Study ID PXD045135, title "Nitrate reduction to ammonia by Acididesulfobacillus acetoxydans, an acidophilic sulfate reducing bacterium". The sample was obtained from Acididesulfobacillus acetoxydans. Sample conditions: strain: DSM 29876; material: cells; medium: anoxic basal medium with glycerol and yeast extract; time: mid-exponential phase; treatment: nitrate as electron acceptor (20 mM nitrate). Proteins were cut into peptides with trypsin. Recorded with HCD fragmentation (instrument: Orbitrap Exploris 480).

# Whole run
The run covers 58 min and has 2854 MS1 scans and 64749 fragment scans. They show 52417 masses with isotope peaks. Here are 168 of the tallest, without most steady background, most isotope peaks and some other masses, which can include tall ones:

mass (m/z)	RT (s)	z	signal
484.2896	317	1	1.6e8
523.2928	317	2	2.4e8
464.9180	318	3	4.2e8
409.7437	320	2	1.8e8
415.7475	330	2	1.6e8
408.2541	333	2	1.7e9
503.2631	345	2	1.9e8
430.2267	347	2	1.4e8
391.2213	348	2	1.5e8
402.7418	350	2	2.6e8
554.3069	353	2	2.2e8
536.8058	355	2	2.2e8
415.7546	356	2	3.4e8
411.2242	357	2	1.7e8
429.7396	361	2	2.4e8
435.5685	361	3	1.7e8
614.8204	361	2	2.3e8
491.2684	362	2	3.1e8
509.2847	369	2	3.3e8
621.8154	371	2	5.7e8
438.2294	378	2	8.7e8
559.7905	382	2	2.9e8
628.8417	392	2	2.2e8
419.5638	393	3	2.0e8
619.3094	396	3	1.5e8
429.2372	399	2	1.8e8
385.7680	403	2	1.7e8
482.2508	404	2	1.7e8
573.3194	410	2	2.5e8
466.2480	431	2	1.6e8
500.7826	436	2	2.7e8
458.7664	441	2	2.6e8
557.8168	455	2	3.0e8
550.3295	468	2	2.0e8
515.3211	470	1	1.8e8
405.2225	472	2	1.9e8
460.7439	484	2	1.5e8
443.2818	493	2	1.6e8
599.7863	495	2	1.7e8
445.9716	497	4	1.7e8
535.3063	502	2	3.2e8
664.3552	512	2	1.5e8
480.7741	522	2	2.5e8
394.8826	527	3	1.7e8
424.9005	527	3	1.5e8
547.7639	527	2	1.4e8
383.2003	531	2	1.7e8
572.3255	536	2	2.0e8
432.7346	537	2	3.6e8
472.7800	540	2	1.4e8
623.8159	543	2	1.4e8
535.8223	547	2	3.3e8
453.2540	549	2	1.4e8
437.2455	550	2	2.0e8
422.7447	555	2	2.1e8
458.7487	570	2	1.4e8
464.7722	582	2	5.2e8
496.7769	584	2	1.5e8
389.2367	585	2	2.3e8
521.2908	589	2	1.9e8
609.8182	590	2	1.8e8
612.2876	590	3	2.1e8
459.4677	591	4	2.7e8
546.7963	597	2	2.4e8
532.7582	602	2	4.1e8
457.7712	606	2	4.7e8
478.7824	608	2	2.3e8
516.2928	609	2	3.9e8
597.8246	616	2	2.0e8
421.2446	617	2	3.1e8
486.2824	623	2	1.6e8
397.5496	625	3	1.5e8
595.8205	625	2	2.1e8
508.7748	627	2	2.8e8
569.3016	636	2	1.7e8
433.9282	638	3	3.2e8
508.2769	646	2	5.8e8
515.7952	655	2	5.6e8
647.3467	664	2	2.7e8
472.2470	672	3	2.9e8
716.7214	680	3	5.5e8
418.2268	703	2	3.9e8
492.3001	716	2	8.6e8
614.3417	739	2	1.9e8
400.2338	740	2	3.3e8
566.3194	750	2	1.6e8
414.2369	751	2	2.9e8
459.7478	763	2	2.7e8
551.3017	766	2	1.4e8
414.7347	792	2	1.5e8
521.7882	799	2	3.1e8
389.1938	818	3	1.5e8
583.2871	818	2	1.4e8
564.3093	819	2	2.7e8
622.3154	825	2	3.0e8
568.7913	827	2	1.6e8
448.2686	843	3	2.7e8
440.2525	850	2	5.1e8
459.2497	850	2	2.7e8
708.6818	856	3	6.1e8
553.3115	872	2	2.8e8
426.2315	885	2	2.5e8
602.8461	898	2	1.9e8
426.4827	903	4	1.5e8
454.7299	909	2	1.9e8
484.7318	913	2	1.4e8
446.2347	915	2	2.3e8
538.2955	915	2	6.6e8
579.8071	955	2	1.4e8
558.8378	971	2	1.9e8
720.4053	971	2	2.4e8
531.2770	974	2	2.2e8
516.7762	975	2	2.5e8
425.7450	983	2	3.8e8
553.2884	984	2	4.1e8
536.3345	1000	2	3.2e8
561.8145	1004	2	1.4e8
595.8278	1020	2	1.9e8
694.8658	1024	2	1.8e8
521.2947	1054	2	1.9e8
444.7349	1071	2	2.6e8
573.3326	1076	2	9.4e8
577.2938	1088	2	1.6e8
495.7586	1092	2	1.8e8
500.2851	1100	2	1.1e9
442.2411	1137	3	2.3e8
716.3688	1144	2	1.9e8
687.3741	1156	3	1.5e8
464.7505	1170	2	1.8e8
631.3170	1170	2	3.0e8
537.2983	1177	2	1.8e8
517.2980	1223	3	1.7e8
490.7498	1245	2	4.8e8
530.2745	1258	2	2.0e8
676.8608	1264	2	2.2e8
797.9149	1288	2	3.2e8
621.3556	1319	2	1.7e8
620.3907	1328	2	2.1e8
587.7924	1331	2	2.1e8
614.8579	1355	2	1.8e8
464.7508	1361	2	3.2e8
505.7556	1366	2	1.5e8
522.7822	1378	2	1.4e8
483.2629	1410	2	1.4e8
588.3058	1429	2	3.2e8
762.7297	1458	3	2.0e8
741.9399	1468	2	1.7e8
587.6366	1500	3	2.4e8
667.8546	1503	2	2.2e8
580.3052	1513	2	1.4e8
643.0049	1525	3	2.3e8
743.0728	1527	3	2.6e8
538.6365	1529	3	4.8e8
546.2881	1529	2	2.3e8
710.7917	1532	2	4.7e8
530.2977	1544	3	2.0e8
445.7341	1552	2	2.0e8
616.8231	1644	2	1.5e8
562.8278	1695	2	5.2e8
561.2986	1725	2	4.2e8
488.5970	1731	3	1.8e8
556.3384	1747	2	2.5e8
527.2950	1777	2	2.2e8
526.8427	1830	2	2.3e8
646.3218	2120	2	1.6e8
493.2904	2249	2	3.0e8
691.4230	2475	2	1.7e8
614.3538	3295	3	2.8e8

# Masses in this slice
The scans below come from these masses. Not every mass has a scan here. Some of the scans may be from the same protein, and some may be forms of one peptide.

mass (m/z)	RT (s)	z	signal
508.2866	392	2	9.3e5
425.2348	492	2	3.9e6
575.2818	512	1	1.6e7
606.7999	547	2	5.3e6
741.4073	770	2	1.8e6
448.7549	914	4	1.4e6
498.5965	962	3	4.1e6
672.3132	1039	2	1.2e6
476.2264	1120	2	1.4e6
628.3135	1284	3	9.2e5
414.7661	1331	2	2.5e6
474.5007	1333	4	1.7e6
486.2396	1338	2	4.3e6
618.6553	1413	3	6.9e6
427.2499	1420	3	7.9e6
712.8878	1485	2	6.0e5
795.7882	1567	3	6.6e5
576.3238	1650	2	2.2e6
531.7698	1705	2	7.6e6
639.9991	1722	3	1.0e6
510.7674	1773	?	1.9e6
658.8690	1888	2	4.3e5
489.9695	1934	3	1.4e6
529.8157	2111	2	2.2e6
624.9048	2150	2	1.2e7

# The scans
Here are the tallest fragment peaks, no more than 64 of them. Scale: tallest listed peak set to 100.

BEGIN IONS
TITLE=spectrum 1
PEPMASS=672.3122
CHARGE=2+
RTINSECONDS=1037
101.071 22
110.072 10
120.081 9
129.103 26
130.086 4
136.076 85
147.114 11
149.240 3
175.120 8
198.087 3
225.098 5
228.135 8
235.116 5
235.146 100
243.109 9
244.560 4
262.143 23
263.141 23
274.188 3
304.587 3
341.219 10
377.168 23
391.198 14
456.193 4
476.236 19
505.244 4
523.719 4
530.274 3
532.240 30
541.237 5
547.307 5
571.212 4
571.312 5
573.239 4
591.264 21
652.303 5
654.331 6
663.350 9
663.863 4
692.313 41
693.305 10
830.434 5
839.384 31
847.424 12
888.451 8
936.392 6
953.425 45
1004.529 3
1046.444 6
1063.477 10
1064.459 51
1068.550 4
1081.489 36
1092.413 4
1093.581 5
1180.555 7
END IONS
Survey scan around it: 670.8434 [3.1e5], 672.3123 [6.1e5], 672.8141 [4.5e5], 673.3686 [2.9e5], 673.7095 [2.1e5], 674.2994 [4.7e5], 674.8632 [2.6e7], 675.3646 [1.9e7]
Top candidate: YVQNFTDVDDK
Certainty: confident, 99%
Ion assignments:
imm(Q)	101.071
imm(F)	120.081
y1-H2O	129.103
y1-NH3	130.086
imm(Y)	136.076
y1	147.114
int VQ	228.135
a2	235.146
int QN	243.109
y2	262.143
b2	263.141
y3	377.168
b3	391.198
y4	476.236
b4	505.244
y9-H2O++	532.240
y5	591.264
y6	692.313
y7	839.384
y8-NH3	936.392
y8	953.425
y9-H2O	1063.477
y9	1081.489
y10	1180.555

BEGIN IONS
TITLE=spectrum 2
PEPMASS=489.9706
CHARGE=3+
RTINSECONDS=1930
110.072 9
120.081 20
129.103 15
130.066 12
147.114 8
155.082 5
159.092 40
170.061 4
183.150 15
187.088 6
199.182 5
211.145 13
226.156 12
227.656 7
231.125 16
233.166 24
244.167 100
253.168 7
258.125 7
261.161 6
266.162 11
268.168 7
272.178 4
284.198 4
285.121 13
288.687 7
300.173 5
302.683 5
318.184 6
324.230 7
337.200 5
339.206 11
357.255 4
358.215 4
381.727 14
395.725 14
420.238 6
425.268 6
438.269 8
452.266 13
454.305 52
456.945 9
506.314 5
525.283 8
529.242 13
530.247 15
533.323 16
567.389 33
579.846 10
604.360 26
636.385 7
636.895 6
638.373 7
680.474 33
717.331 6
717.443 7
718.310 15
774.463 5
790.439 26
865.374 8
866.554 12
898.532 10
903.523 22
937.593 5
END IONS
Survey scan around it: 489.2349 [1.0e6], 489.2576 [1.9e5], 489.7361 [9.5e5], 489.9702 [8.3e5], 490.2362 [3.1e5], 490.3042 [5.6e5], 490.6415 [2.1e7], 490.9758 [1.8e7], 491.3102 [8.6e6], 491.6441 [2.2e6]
Top candidate: VPLFIGWARPALK
Certainty: fairly confident, 90%
Ion assignments:
imm(F)	120.081
y1-H2O	129.103
y1	147.114
imm(W)	159.092
y12+++	456.945
y9++	506.314
y10++	579.846
y11++	636.385
y8	898.532
Probably mixed in: KHPGIAWLLPIPK/3 at m/z 490.64, with y2 244.167, b2 266.162, y3 357.255, b4 420.238, y4 454.305, b5 533.323, y5 567.389, b6 604.360, y6 680.474, b7 790.439, y7 866.554, b8 903.523, y8 937.593

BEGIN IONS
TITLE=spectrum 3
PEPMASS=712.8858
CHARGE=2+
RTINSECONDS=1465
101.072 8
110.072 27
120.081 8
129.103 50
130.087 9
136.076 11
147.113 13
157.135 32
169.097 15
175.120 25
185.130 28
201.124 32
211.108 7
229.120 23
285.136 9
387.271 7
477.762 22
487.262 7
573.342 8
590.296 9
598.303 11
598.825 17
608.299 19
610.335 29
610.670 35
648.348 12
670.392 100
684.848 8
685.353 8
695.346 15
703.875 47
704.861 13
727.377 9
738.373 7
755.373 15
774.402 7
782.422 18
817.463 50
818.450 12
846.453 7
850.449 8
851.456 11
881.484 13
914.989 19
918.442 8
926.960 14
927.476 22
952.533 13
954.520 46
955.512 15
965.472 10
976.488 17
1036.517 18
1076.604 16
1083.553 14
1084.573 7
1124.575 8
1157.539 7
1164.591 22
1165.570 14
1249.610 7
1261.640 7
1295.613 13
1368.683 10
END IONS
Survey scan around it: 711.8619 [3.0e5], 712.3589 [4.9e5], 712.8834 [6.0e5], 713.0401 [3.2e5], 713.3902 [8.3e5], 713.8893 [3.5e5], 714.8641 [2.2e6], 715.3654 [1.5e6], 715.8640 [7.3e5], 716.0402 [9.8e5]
Top candidate: EVLEHFPGEVLR
Certainty: confident, 99%
Ion assignments:
imm(H)	110.072
imm(F)	120.081
y1	175.120
a2	201.124
b2-H2O	211.108
b2	229.120
int HF	285.136
y3	387.271
y8++	477.762
y5	573.342
b5-H2O	590.296
y10++	598.825
b5	608.299
y11++	648.348
y6	670.392
precursor-H2O++	703.875
a6	727.377
b6	755.373
y7	817.463
y8	954.520
y9	1083.553

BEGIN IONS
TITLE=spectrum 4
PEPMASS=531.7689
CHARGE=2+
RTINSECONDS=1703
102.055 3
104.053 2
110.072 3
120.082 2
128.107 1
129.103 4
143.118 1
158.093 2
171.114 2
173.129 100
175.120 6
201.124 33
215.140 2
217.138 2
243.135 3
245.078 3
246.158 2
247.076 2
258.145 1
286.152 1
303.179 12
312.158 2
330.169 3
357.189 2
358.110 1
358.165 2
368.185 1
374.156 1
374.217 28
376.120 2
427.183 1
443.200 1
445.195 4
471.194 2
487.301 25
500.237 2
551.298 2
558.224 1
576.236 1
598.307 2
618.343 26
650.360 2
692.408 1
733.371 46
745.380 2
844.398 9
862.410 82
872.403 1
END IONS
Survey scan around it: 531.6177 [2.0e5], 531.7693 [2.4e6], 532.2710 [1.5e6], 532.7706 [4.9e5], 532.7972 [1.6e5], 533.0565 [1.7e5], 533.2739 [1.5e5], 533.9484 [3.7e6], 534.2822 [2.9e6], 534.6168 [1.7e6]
Top candidate: SLEDMLAGAR
Certainty: confident, 99%
Ion assignments:
imm(E)	102.055
imm(M)	104.053
y1-NH3	158.093
a2	173.129
y1	175.120
b2	201.124
int LE-CO	215.140
int LE	243.135
int ED	245.078
y2	246.158
int DM	247.076
y3-NH3	286.152
y3	303.179
b3-H2O	312.158
b3	330.169
y4-NH3	357.189
int EDM-H2O	358.110
int LED	358.165
y4	374.217
int EDM	376.120
b4-H2O	427.183
b4	445.195
y5	487.301
b5-H2O	558.224
b5	576.236
y6	618.343
y7	733.371
y8-H2O	844.398
y8	862.410

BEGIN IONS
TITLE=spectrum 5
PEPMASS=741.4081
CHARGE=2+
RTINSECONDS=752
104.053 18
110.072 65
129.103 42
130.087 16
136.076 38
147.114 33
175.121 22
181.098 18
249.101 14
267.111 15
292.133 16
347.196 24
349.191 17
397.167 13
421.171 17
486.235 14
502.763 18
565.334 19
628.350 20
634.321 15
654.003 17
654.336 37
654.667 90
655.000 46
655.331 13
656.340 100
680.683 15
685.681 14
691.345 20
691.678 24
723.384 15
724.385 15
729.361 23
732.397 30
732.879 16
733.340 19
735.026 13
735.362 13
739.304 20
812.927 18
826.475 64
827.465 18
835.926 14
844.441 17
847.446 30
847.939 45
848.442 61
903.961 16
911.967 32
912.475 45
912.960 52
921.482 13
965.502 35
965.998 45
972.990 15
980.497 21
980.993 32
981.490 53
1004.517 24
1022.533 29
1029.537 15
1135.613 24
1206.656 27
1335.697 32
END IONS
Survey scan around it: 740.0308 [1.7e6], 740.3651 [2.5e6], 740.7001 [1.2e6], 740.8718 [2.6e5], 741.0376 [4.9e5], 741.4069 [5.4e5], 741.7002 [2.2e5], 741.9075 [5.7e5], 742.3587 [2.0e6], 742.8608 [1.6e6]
Top candidate: AREEGIPPATLAEK
Certainty: confident, 99%
Ion assignments:
y1-H2O	129.103
y1-NH3	130.087
y1	147.114
y3	347.196
b4	486.235
b10-H2O++	502.763
a6	628.350
b6	656.340
precursor-H2O++	732.397
y8	826.475
b9	921.482
b10-H2O	1004.517
b10	1022.533
b11	1135.613
b12	1206.656
b13	1335.697

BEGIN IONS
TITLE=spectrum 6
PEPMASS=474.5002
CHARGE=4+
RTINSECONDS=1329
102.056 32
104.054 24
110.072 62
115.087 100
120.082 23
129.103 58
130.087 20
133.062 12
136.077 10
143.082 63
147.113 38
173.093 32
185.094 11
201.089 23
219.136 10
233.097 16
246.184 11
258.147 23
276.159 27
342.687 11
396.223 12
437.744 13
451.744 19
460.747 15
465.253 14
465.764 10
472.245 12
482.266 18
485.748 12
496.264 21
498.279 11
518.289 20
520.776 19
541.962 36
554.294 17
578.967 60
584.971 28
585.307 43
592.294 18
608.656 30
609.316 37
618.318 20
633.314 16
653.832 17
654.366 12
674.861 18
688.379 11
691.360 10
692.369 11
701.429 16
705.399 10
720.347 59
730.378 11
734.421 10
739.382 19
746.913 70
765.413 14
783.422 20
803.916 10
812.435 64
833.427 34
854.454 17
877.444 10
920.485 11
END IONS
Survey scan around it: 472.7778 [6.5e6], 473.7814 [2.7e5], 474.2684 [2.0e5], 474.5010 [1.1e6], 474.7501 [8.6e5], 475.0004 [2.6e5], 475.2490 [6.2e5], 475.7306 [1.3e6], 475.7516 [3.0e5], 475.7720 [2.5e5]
Top candidate: AAEMGLRPVHLSDLEEK
Certainty: confident, 99%
Ion assignments:
imm(E)	102.056
imm(M)	104.054
imm(H)	110.072
a2	115.087
y1-H2O	129.103
y1-NH3	130.087
b2	143.082
y1	147.113
int AE-CO	173.093
int AE	201.089
y2-H2O	258.147
y2	276.159
y8++	485.748
y13+++	498.279
y4	518.289
y14+++	541.962
y15+++	584.971
y15+++ 13C	585.307
y16+++	608.656
y5	633.314
y6	720.347
y13++	746.913
y14-NH3++	803.916
y14++	812.435
y7	833.427

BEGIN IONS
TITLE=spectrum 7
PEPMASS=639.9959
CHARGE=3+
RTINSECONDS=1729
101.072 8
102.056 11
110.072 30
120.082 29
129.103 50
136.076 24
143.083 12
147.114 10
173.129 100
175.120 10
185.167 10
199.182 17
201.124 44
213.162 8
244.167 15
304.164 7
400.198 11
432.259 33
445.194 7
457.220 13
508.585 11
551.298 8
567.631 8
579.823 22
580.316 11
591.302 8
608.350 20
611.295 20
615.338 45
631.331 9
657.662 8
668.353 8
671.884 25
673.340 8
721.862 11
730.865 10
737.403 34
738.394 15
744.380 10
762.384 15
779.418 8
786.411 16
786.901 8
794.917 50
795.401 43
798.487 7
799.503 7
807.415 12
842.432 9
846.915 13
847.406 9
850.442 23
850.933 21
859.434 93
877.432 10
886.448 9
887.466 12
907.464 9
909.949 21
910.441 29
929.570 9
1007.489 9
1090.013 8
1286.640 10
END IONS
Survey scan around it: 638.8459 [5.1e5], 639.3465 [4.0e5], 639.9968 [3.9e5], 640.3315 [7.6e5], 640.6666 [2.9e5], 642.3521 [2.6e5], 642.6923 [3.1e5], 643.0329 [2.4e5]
Top candidate: SLEDMLAGARVEVDERK
Certainty: confident, 99%
Ion assignments:
imm(E)	102.056
y1-H2O	129.103
y1	147.114
a2	173.129
b2	201.124
y3	432.259
b4	445.194
y9++	551.298
y10++	579.823
y11++	615.338
y12++	671.884
y13++	737.403
y14-NH3++	786.411
y14++	794.917
y15-H2O++	850.442
y15-NH3++	850.933
y15++	859.434
b16-H2O++	877.432
b16++	886.448
y16-NH3++	907.464

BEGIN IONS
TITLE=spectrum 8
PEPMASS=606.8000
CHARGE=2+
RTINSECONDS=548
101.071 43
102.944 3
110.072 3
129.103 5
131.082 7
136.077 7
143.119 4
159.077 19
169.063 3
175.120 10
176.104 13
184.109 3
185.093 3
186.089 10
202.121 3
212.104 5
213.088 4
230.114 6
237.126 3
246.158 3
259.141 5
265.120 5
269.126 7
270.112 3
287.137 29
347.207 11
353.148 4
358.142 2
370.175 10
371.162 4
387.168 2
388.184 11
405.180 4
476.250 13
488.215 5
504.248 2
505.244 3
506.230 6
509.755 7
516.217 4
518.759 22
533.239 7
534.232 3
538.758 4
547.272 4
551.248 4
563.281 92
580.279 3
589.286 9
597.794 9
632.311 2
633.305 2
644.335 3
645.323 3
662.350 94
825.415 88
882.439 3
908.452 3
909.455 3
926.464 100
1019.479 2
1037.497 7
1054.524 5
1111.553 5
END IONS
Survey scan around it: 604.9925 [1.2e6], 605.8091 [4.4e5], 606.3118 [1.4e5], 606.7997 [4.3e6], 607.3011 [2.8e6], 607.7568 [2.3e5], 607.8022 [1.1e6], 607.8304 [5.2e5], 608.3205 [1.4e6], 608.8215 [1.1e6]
Top candidate: TGQTYVSETAR
Certainty: confident, 99%
Ion assignments:
imm(Q)	101.071
a2	131.082
imm(Y)	136.077
b2	159.077
y1	175.120
int GQ	186.089
int QT-CO	202.121
int QT-H2O	212.104
int QT	230.114
int TY-CO	237.126
y2	246.158
a3	259.141
int TY	265.120
b3-H2O	269.126
b3-NH3	270.112
b3	287.137
y3	347.207
b4-H2O	370.175
b4-NH3	371.162
b4	388.184
y4	476.250
y9-H2O++	518.759
b5-H2O	533.239
y10-H2O++	547.272
b5	551.248
y5	563.281
precursor-H2O++	597.794
b6-H2O	632.311
y6-H2O	644.335
y6-NH3	645.323
y6	662.350
y7	825.415
y8-H2O	908.452
y8-H2O 13C	909.455
y8	926.464
y9-NH3	1037.497
y9	1054.524
y10	1111.553

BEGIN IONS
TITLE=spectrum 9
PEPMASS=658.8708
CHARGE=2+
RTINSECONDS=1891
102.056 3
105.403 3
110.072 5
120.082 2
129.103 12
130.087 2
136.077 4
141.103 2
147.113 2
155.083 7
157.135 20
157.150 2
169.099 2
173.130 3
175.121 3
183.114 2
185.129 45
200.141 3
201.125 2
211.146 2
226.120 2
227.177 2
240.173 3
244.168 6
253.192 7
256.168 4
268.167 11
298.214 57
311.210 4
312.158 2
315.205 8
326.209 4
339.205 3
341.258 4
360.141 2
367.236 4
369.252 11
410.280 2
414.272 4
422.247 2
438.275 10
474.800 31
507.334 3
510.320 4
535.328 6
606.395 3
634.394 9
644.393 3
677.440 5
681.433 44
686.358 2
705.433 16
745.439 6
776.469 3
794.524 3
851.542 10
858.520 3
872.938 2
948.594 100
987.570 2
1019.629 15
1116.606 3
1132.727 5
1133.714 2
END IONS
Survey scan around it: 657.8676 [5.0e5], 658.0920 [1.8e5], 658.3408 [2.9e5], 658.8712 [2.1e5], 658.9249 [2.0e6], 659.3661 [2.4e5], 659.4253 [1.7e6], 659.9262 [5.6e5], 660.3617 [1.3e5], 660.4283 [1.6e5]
Top candidate: VTEEITGIWIR
Certainty: fairly confident, 90%
Ion assignments:
imm(E)	102.056
a2	173.130
y1	175.121
b2-H2O	183.114
b2	201.125
b3-H2O	312.158
y5	644.393
y6	745.439
y7	858.520
y8	987.570
y9	1116.606
Probably mixed in: ALLAPGLPGIVAPK/2 at m/z 658.92, with y1 147.113, b2 185.129, y2 244.168, b3 298.214, y3 315.205, b4 369.252, y4 414.272, y7 681.433, y8 794.524, y9 851.542, y10 948.594, y11 1019.629

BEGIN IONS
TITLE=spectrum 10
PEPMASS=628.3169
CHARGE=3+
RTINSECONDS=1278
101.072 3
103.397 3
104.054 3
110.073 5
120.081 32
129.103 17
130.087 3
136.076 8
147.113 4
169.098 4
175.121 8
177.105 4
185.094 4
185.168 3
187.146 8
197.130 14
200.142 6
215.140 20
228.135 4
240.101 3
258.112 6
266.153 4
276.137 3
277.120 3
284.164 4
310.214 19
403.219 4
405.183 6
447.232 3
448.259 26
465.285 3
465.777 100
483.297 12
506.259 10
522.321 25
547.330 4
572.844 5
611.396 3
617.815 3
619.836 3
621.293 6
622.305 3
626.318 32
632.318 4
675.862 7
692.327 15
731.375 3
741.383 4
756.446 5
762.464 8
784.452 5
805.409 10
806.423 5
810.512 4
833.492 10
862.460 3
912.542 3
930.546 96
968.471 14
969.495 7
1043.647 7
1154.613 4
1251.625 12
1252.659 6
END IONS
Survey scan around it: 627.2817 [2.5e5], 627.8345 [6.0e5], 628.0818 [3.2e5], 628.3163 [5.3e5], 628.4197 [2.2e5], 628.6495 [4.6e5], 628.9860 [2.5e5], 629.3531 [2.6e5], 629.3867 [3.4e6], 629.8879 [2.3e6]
Top candidate: AGFEQVPSVYIADGHHR
Certainty: confident, 99%
Ion assignments:
a2	101.072
imm(H)	110.073
imm(F)	120.081
imm(Y)	136.076
y1	175.121
int VPS-H2O	266.153
b3	276.137
int VPS	284.164
b4	405.183
y4	506.259
y11-NH3++	617.815
y5	621.293
precursor-H2O+++	622.305
y11++	626.318
b6	632.318
y12++	675.862
y6	692.327
y13-NH3++	731.375
y7	805.409
y8	968.471
y11	1251.625

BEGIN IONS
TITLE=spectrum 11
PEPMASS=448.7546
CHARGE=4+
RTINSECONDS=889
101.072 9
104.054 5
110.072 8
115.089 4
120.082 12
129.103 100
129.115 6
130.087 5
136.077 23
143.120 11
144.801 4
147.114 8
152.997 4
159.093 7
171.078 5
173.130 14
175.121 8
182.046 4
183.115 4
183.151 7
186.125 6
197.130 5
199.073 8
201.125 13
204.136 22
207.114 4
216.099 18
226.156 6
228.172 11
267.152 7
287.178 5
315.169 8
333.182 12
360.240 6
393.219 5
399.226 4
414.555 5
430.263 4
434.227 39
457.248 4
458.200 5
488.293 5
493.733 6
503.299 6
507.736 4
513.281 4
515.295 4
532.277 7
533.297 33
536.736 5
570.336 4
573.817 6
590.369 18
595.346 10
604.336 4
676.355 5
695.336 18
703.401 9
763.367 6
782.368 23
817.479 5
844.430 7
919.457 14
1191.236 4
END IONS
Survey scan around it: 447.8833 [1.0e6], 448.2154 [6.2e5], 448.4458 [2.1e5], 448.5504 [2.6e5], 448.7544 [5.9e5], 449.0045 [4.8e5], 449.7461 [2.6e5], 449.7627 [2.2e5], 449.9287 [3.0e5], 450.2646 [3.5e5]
Top candidate: KVPDKTGYTVGIVTEGK
Certainty: confident, 99%
Ion assignments:
y1-H2O	129.103
y1-NH3	130.087
imm(Y)	136.077
y1	147.114
y2-H2O	186.125
y2	204.136
b2	228.172
y5++	267.152
y3-H2O	315.169
y3	333.182
y4	434.227
y5	533.297
b11++	573.817
y7	703.401

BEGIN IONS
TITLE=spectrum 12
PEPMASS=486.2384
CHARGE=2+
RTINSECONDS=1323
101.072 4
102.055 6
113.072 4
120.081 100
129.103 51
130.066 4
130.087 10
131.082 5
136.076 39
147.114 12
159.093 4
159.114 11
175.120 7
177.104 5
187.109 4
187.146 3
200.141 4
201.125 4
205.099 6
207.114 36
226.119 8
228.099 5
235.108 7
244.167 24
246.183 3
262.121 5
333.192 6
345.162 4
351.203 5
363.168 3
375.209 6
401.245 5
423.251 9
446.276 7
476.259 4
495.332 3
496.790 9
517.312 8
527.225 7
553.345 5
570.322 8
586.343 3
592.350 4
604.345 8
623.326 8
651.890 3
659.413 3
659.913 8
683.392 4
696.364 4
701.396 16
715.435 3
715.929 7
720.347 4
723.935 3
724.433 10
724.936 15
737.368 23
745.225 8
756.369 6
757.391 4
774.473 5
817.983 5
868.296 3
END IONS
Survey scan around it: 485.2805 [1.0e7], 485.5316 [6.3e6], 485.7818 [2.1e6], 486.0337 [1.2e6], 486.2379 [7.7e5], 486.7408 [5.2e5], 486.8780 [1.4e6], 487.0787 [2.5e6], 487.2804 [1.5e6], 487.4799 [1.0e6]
Top candidate: AYNFTMPK
Certainty: confident, 99%
Ion assignments:
imm(F)	120.081
y1-H2O	129.103
y1-NH3	130.087
imm(Y)	136.076
y1	147.114
a2	207.114
b2	235.108
y2	244.167
int NF	262.121
int NFT	363.168
y3	375.209
y4	476.259
y5	623.326
y6-NH3	720.347
y6	737.368

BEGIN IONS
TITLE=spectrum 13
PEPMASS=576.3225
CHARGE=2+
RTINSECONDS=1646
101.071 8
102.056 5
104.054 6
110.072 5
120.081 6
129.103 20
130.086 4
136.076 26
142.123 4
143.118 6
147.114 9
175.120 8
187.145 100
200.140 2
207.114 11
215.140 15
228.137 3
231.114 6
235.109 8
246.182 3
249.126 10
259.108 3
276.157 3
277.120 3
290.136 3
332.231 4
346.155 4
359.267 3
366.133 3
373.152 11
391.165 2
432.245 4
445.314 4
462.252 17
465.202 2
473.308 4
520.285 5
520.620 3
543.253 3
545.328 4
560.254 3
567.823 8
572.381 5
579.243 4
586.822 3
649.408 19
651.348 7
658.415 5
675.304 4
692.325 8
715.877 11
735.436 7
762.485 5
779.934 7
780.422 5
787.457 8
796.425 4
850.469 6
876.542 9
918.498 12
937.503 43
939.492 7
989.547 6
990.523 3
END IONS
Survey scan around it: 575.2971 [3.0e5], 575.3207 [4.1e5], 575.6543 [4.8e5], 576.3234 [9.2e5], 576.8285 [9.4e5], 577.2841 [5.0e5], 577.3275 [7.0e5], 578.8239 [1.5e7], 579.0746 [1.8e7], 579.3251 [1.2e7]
Top candidate: TISDYVNLVK
Certainty: confident, 99%
Ion assignments:
y1-H2O	129.103
y1-NH3	130.086
imm(Y)	136.076
y1	147.114
a2	187.145
int NL-CO	200.140
b2	215.140
int NL	228.137
y2	246.182
y3	359.267
int SDY	366.133
int SDYV	465.202
y4	473.308
y5	572.381
y6	735.436
y7	850.469
y8	937.503

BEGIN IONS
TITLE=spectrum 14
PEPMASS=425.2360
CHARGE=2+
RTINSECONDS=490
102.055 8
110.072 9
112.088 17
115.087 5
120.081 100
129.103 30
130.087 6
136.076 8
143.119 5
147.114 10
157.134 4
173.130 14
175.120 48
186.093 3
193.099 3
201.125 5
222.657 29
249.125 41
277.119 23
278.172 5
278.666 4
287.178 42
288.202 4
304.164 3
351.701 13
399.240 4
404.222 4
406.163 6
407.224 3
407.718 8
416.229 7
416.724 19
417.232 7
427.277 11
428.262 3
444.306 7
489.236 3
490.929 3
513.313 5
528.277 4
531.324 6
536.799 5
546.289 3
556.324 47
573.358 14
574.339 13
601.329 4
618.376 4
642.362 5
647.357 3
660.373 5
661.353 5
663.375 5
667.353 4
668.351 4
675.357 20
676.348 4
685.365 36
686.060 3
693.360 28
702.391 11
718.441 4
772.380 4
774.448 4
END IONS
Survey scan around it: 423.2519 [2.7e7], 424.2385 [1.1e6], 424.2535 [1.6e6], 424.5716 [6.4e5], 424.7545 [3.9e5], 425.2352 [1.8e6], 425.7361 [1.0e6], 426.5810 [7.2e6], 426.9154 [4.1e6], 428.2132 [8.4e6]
Top candidate: not identified

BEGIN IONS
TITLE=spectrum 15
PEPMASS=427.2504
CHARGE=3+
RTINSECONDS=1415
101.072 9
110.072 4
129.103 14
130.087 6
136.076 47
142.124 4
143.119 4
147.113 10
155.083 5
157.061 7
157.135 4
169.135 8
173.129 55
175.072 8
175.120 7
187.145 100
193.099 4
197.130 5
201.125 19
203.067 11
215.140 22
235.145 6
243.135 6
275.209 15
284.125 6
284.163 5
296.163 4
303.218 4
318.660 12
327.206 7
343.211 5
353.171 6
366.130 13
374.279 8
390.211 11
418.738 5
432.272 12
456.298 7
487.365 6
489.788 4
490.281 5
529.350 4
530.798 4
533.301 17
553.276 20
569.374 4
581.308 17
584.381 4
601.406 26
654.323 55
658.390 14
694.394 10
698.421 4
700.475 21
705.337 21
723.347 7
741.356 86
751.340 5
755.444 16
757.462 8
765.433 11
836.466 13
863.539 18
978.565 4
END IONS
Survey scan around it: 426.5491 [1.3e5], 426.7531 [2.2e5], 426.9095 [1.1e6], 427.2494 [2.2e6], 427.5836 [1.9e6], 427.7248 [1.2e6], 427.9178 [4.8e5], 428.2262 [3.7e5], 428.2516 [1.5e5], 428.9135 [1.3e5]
Against scan 13, this peptide measures about 128.10 Da heavier. The peaks in common include scan 13's b2 and y1. Shifted by that mass: that scan's y2 to 374.279 (y3 here), y3 to 487.365 (y4 here), y4 to 601.406 (y5 here), y5 to 700.475 (y6 here), y6 to 863.539 (y7 here).
Top candidate: TISDYVNLVKK
Certainty: confident, 99%
Ion assignments:
y1-H2O	129.103
y1-NH3	130.087
imm(Y)	136.076
y1	147.113
a2	187.145
b2-H2O	197.130
b2	215.140
y2	275.209
b3-H2O	284.163
int VNL	327.206
int SDY	366.130
y3	374.279
y7++	432.272
y4	487.365
y8++	489.788
y9++	533.301
y5-NH3	584.381
y5	601.406
y6	700.475
y7	863.539
y8	978.565
Probably mixed in: SLELAAIYDRK/3 at m/z 426.91, with b2 201.125, y2 303.218, y4 581.308, y5 694.394, y6 765.433, y7 836.466

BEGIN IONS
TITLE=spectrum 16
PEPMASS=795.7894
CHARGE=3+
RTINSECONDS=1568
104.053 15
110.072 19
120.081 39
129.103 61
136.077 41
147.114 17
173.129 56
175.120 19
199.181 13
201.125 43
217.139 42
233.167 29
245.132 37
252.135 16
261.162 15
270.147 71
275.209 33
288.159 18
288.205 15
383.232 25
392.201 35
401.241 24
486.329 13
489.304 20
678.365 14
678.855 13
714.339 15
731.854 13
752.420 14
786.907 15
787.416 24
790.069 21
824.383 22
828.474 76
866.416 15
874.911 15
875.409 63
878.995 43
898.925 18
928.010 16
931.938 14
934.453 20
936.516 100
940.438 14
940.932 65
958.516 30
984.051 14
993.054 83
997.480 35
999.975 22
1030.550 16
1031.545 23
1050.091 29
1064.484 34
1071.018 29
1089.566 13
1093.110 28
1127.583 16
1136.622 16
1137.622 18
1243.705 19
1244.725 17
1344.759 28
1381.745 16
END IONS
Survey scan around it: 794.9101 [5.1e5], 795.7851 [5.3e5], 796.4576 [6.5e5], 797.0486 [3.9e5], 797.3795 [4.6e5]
Top candidate: LSSLLDTPTITGLNKQVDVDKK
Certainty: confident, 99%
Ion assignments:
y1-H2O	129.103
y1	147.114
a2	173.129
b2	201.125
b3-H2O	270.147
y2	275.209
b3	288.159
b4-H2O	383.232
b4	401.241
y4	489.304
y15++	828.474
y16++	878.995
y17-NH3++	928.010
y17++	936.516
y18-H2O++	984.051
y18++	993.054
y20++	1093.110
y21++	1136.622
y11	1243.705
y12	1344.759

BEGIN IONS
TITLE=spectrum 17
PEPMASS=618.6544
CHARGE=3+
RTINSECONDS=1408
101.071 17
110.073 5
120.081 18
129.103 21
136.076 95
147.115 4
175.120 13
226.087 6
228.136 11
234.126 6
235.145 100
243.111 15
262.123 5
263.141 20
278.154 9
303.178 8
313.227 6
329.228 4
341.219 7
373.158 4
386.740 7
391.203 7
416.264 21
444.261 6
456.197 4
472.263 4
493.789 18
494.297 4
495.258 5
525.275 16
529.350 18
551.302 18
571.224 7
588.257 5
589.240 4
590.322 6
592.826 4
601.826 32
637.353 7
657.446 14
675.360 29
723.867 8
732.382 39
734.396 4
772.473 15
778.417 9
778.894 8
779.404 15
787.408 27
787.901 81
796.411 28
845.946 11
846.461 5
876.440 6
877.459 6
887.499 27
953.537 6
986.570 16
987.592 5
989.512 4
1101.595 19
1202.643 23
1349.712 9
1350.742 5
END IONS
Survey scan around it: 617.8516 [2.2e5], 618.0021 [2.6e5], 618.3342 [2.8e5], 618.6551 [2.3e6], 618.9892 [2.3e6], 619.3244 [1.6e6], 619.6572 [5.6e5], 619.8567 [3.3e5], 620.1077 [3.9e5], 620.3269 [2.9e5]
Relative to scan 1, the neutral mass is about 510.33 Da heavier. Recurring here: that scan's b2 and b3. Shifted by that mass: that scan's y1 to 657.446 (y5 here), y2 to 772.473 (y6 here), y3 to 887.499 (y7 here), y4 to 986.570 (y8 here), y5 to 1101.595 (y9 here).
Top candidate: YVQNFTDVDDKIIQR
Certainty: confident, 99%
Ion assignments:
imm(Q)	101.071
imm(F)	120.081
imm(Y)	136.076
y1	175.120
int VQ	228.136
int NF-CO	234.126
a2	235.145
int QN	243.111
int NF	262.123
b2	263.141
y2	303.178
y5++	329.228
y6++	386.740
b3	391.203
y3	416.264
y8++	493.789
y4	529.350
y9++	551.302
y10-H2O++	592.826
y10++	601.826
y5	657.446
y11++	675.360
y12-NH3++	723.867
y12++	732.382
y6	772.473
y13-H2O++	787.408
y13-NH3++	787.901
y13++	796.411
y14++	845.946
y7	887.499
y8	986.570
y9	1101.595
y10	1202.643
y11	1349.712

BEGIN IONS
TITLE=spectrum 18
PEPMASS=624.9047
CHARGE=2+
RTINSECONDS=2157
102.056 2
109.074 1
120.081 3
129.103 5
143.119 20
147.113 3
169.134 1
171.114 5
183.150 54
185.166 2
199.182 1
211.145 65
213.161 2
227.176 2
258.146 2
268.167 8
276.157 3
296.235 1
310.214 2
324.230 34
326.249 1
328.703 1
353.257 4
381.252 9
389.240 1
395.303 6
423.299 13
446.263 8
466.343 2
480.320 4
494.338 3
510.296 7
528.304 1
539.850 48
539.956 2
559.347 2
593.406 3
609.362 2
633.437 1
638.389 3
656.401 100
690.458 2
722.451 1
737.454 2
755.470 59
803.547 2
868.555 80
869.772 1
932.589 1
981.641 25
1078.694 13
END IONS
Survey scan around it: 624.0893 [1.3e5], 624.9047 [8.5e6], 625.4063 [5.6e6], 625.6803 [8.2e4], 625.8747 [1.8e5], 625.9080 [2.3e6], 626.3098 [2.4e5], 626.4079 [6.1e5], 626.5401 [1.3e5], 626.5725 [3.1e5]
Top candidate: GIPLIVPIGLEK
Certainty: confident, 99%
Ion assignments:
imm(E)	102.056
y1-H2O	129.103
a2	143.119
y1	147.113
b2	171.114
int IP-CO	183.150
int IV-CO	185.166
int LI-CO	199.182
int IP	211.145
int IV	213.161
int LI	227.176
y2-H2O	258.146
b3	268.167
y2	276.157
int IVP	310.214
int IPL	324.230
y6++	328.703
a4	353.257
b4	381.252
y3	389.240
int PLIV	423.299
y4	446.263
a5	466.343
b5	494.338
int PIGLE	510.296
y10++	539.850
y5	559.347
b6	593.406
int PLIVPI	633.437
y6-H2O	638.389
y6	656.401
b7	690.458
y7-H2O	737.454
y7	755.470
b8	803.547
y8	868.555
y9	981.641
y10	1078.694

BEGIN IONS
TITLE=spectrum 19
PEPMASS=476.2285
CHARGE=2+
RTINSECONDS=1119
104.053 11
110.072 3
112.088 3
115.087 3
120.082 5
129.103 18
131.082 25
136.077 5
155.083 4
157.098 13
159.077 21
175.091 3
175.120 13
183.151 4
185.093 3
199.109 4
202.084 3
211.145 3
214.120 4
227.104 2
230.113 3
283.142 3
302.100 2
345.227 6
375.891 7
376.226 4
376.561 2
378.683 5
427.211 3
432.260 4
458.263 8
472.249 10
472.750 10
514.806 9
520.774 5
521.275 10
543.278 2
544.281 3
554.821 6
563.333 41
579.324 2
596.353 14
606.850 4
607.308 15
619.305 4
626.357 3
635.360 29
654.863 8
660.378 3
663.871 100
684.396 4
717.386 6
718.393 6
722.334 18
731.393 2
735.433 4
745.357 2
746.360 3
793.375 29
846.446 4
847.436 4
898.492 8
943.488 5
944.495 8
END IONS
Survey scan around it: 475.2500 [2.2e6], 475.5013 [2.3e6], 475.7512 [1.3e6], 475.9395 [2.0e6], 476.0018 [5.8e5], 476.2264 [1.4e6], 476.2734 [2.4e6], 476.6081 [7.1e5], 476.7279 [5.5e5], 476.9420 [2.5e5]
Top candidate: SAADMMGIR
Certainty: confident, 99%
Ion assignments:
imm(M)	104.053
imm(R-NH3)	112.088
a2	131.082
b2	159.077
y1	175.120
b3	230.113
y3	345.227
y5	607.308
y6	722.334
y7	793.375

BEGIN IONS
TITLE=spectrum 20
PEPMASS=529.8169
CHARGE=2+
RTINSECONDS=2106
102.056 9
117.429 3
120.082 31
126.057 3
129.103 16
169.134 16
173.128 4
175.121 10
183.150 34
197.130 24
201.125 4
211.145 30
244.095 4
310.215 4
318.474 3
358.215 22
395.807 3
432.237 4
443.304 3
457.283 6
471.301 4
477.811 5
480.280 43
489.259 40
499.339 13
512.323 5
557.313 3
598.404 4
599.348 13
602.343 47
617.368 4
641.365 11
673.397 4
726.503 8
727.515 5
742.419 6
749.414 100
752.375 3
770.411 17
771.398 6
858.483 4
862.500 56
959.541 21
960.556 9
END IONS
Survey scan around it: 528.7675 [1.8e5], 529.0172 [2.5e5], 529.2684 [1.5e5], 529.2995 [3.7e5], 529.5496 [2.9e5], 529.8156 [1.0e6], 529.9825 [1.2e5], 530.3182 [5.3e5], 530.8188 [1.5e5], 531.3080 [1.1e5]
Top candidate: VPLFIGWAR
Certainty: confident, 99%
Ion assignments:
imm(F)	120.082
a2	169.134
y1	175.121
int PL-CO	183.150
b2	197.130
int PL	211.145
b3	310.215
int PLF	358.215
y3	432.237
b4	457.283
int PLFI	471.301
y8++	480.280
y4	489.259
y5	602.343
y6	749.414
y7	862.500
y8	959.541

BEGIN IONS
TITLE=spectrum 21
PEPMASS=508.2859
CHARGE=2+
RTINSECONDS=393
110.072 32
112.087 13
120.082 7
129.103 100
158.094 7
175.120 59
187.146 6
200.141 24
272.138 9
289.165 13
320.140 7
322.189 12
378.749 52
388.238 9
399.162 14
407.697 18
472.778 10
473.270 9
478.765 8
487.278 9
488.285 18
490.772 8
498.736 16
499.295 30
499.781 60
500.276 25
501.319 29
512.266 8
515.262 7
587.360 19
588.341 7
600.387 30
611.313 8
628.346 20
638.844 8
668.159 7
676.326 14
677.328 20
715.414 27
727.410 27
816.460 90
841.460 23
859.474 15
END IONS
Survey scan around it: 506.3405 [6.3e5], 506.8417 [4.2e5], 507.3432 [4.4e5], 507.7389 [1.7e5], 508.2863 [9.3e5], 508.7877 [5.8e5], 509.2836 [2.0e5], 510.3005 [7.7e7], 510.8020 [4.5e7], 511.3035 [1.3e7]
Top candidate: SGDRVLVNR
Certainty: fairly confident, 90%
Ion assignments:
imm(R-NH3)	112.087
y1-NH3	158.094
y1	175.120
y2-NH3	272.138
y2	289.165
y6++	378.749
y3	388.238
b4-NH3	399.162
precursor-NH3++	499.781
y4	501.319
b5	515.262
y5	600.387
b6	628.346
b7	727.410
b8	841.460

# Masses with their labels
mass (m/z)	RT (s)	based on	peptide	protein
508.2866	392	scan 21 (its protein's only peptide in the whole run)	SGDRVLVNR	Signal peptidase I (A0A8S0Y010) (rests on one peptide)
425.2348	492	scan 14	not assigned	-
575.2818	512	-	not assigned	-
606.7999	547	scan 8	TGQTYVSETAR	CobQ/CobB/MinD/ParA nucleotide binding domain protein (A0A8S0WAB2)
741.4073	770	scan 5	AREEGIPPATLAEK	cysS
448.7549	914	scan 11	KVPDKTGYTVGIVTEGK	Uncharacterized protein (A0A8S0WPB7)
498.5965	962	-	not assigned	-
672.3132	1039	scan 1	YVQNFTDVDDK	cysS
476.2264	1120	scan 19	SAADMMGIR	Dipicolinic acid synthetase, A subunit (A0A8S0WQB5)
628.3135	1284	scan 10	AGFEQVPSVYIADGHHR	HTH domain of SpoOJ/ParA/ParB/RepB protein (A0A8S0Y1M2)
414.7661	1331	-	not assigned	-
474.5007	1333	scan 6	AAEMGLRPVHLSDLEEK	Dipicolinic acid synthetase, A subunit (A0A8S0WQB5)
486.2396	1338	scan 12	AYNFTMPK	Periplasmic glycine betaine/choline-binding (Lipo)protein of an ABC-type transport system (Osmoprotectant binding protein) (A0A8S0Y2B3)
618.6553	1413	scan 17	YVQNFTDVDDKIIQR	cysS
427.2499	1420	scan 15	TISDYVNLVKK	Periplasmic glycine betaine/choline-binding (Lipo)protein of an ABC-type transport system (Osmoprotectant binding protein) (A0A8S0Y2B3)
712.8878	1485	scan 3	EVLEHFPGEVLR	cysS
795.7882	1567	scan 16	LSSLLDTPTITGLNKQVDVDKK	Periplasmic glycine betaine/choline-binding (Lipo)protein of an ABC-type transport system (Osmoprotectant binding protein) (A0A8S0Y2B3)
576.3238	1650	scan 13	TISDYVNLVK	Periplasmic glycine betaine/choline-binding (Lipo)protein of an ABC-type transport system (Osmoprotectant binding protein) (A0A8S0Y2B3)
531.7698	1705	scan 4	SLEDMLAGAR	cysS
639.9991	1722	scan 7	SLEDMLAGARVEVDERK	cysS
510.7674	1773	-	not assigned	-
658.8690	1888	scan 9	VTEEITGIWIR	CobQ/CobB/MinD/ParA nucleotide binding domain protein (A0A8S0WAB2)
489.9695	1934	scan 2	VPLFIGWARPALK	Dipicolinic acid synthetase, A subunit (A0A8S0WQB5)
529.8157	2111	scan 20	VPLFIGWAR	Dipicolinic acid synthetase, A subunit (A0A8S0WQB5)
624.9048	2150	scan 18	GIPLIVPIGLEK	Uncharacterized protein (A0A8S0WPB7)

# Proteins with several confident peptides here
- Scans 1, 3, 4, 5, 7 and 17: 6 peptides of Cysteine--tRNA ligase (cysS, A0A8S0WEF5). These scans cover residues 39-67, 134-150 and 255-266 of its 503 residues.
- Scans 2, 6, 19 and 20: 4 peptides of Dipicolinic acid synthetase, A subunit (DEACI_0973, A0A8S0WQB5). These scans cover residues 101-122 and 197-213 of its 302 residues.
- Scans 8 and 9: 2 peptides of CobQ/CobB/MinD/ParA nucleotide binding domain protein (DEACI_4122, A0A8S0WAB2). These scans cover residues 116-126 and 268-278 of its 290 residues.
- Scans 11 and 18: 2 peptides of Uncharacterized protein (DEACI_2483, A0A8S0WPB7). These scans cover residues 54-70 and 144-155 of its 250 residues.
- Scans 12, 13, 15 and 16: 4 peptides of Periplasmic glycine betaine/choline-binding (Lipo)protein of an ABC-type transport system (Osmoprotectant binding protein) (DEACI_1148, A0A8S0Y2B3). These scans cover residues 166-176, 201-208 and 282-303 of its 320 residues.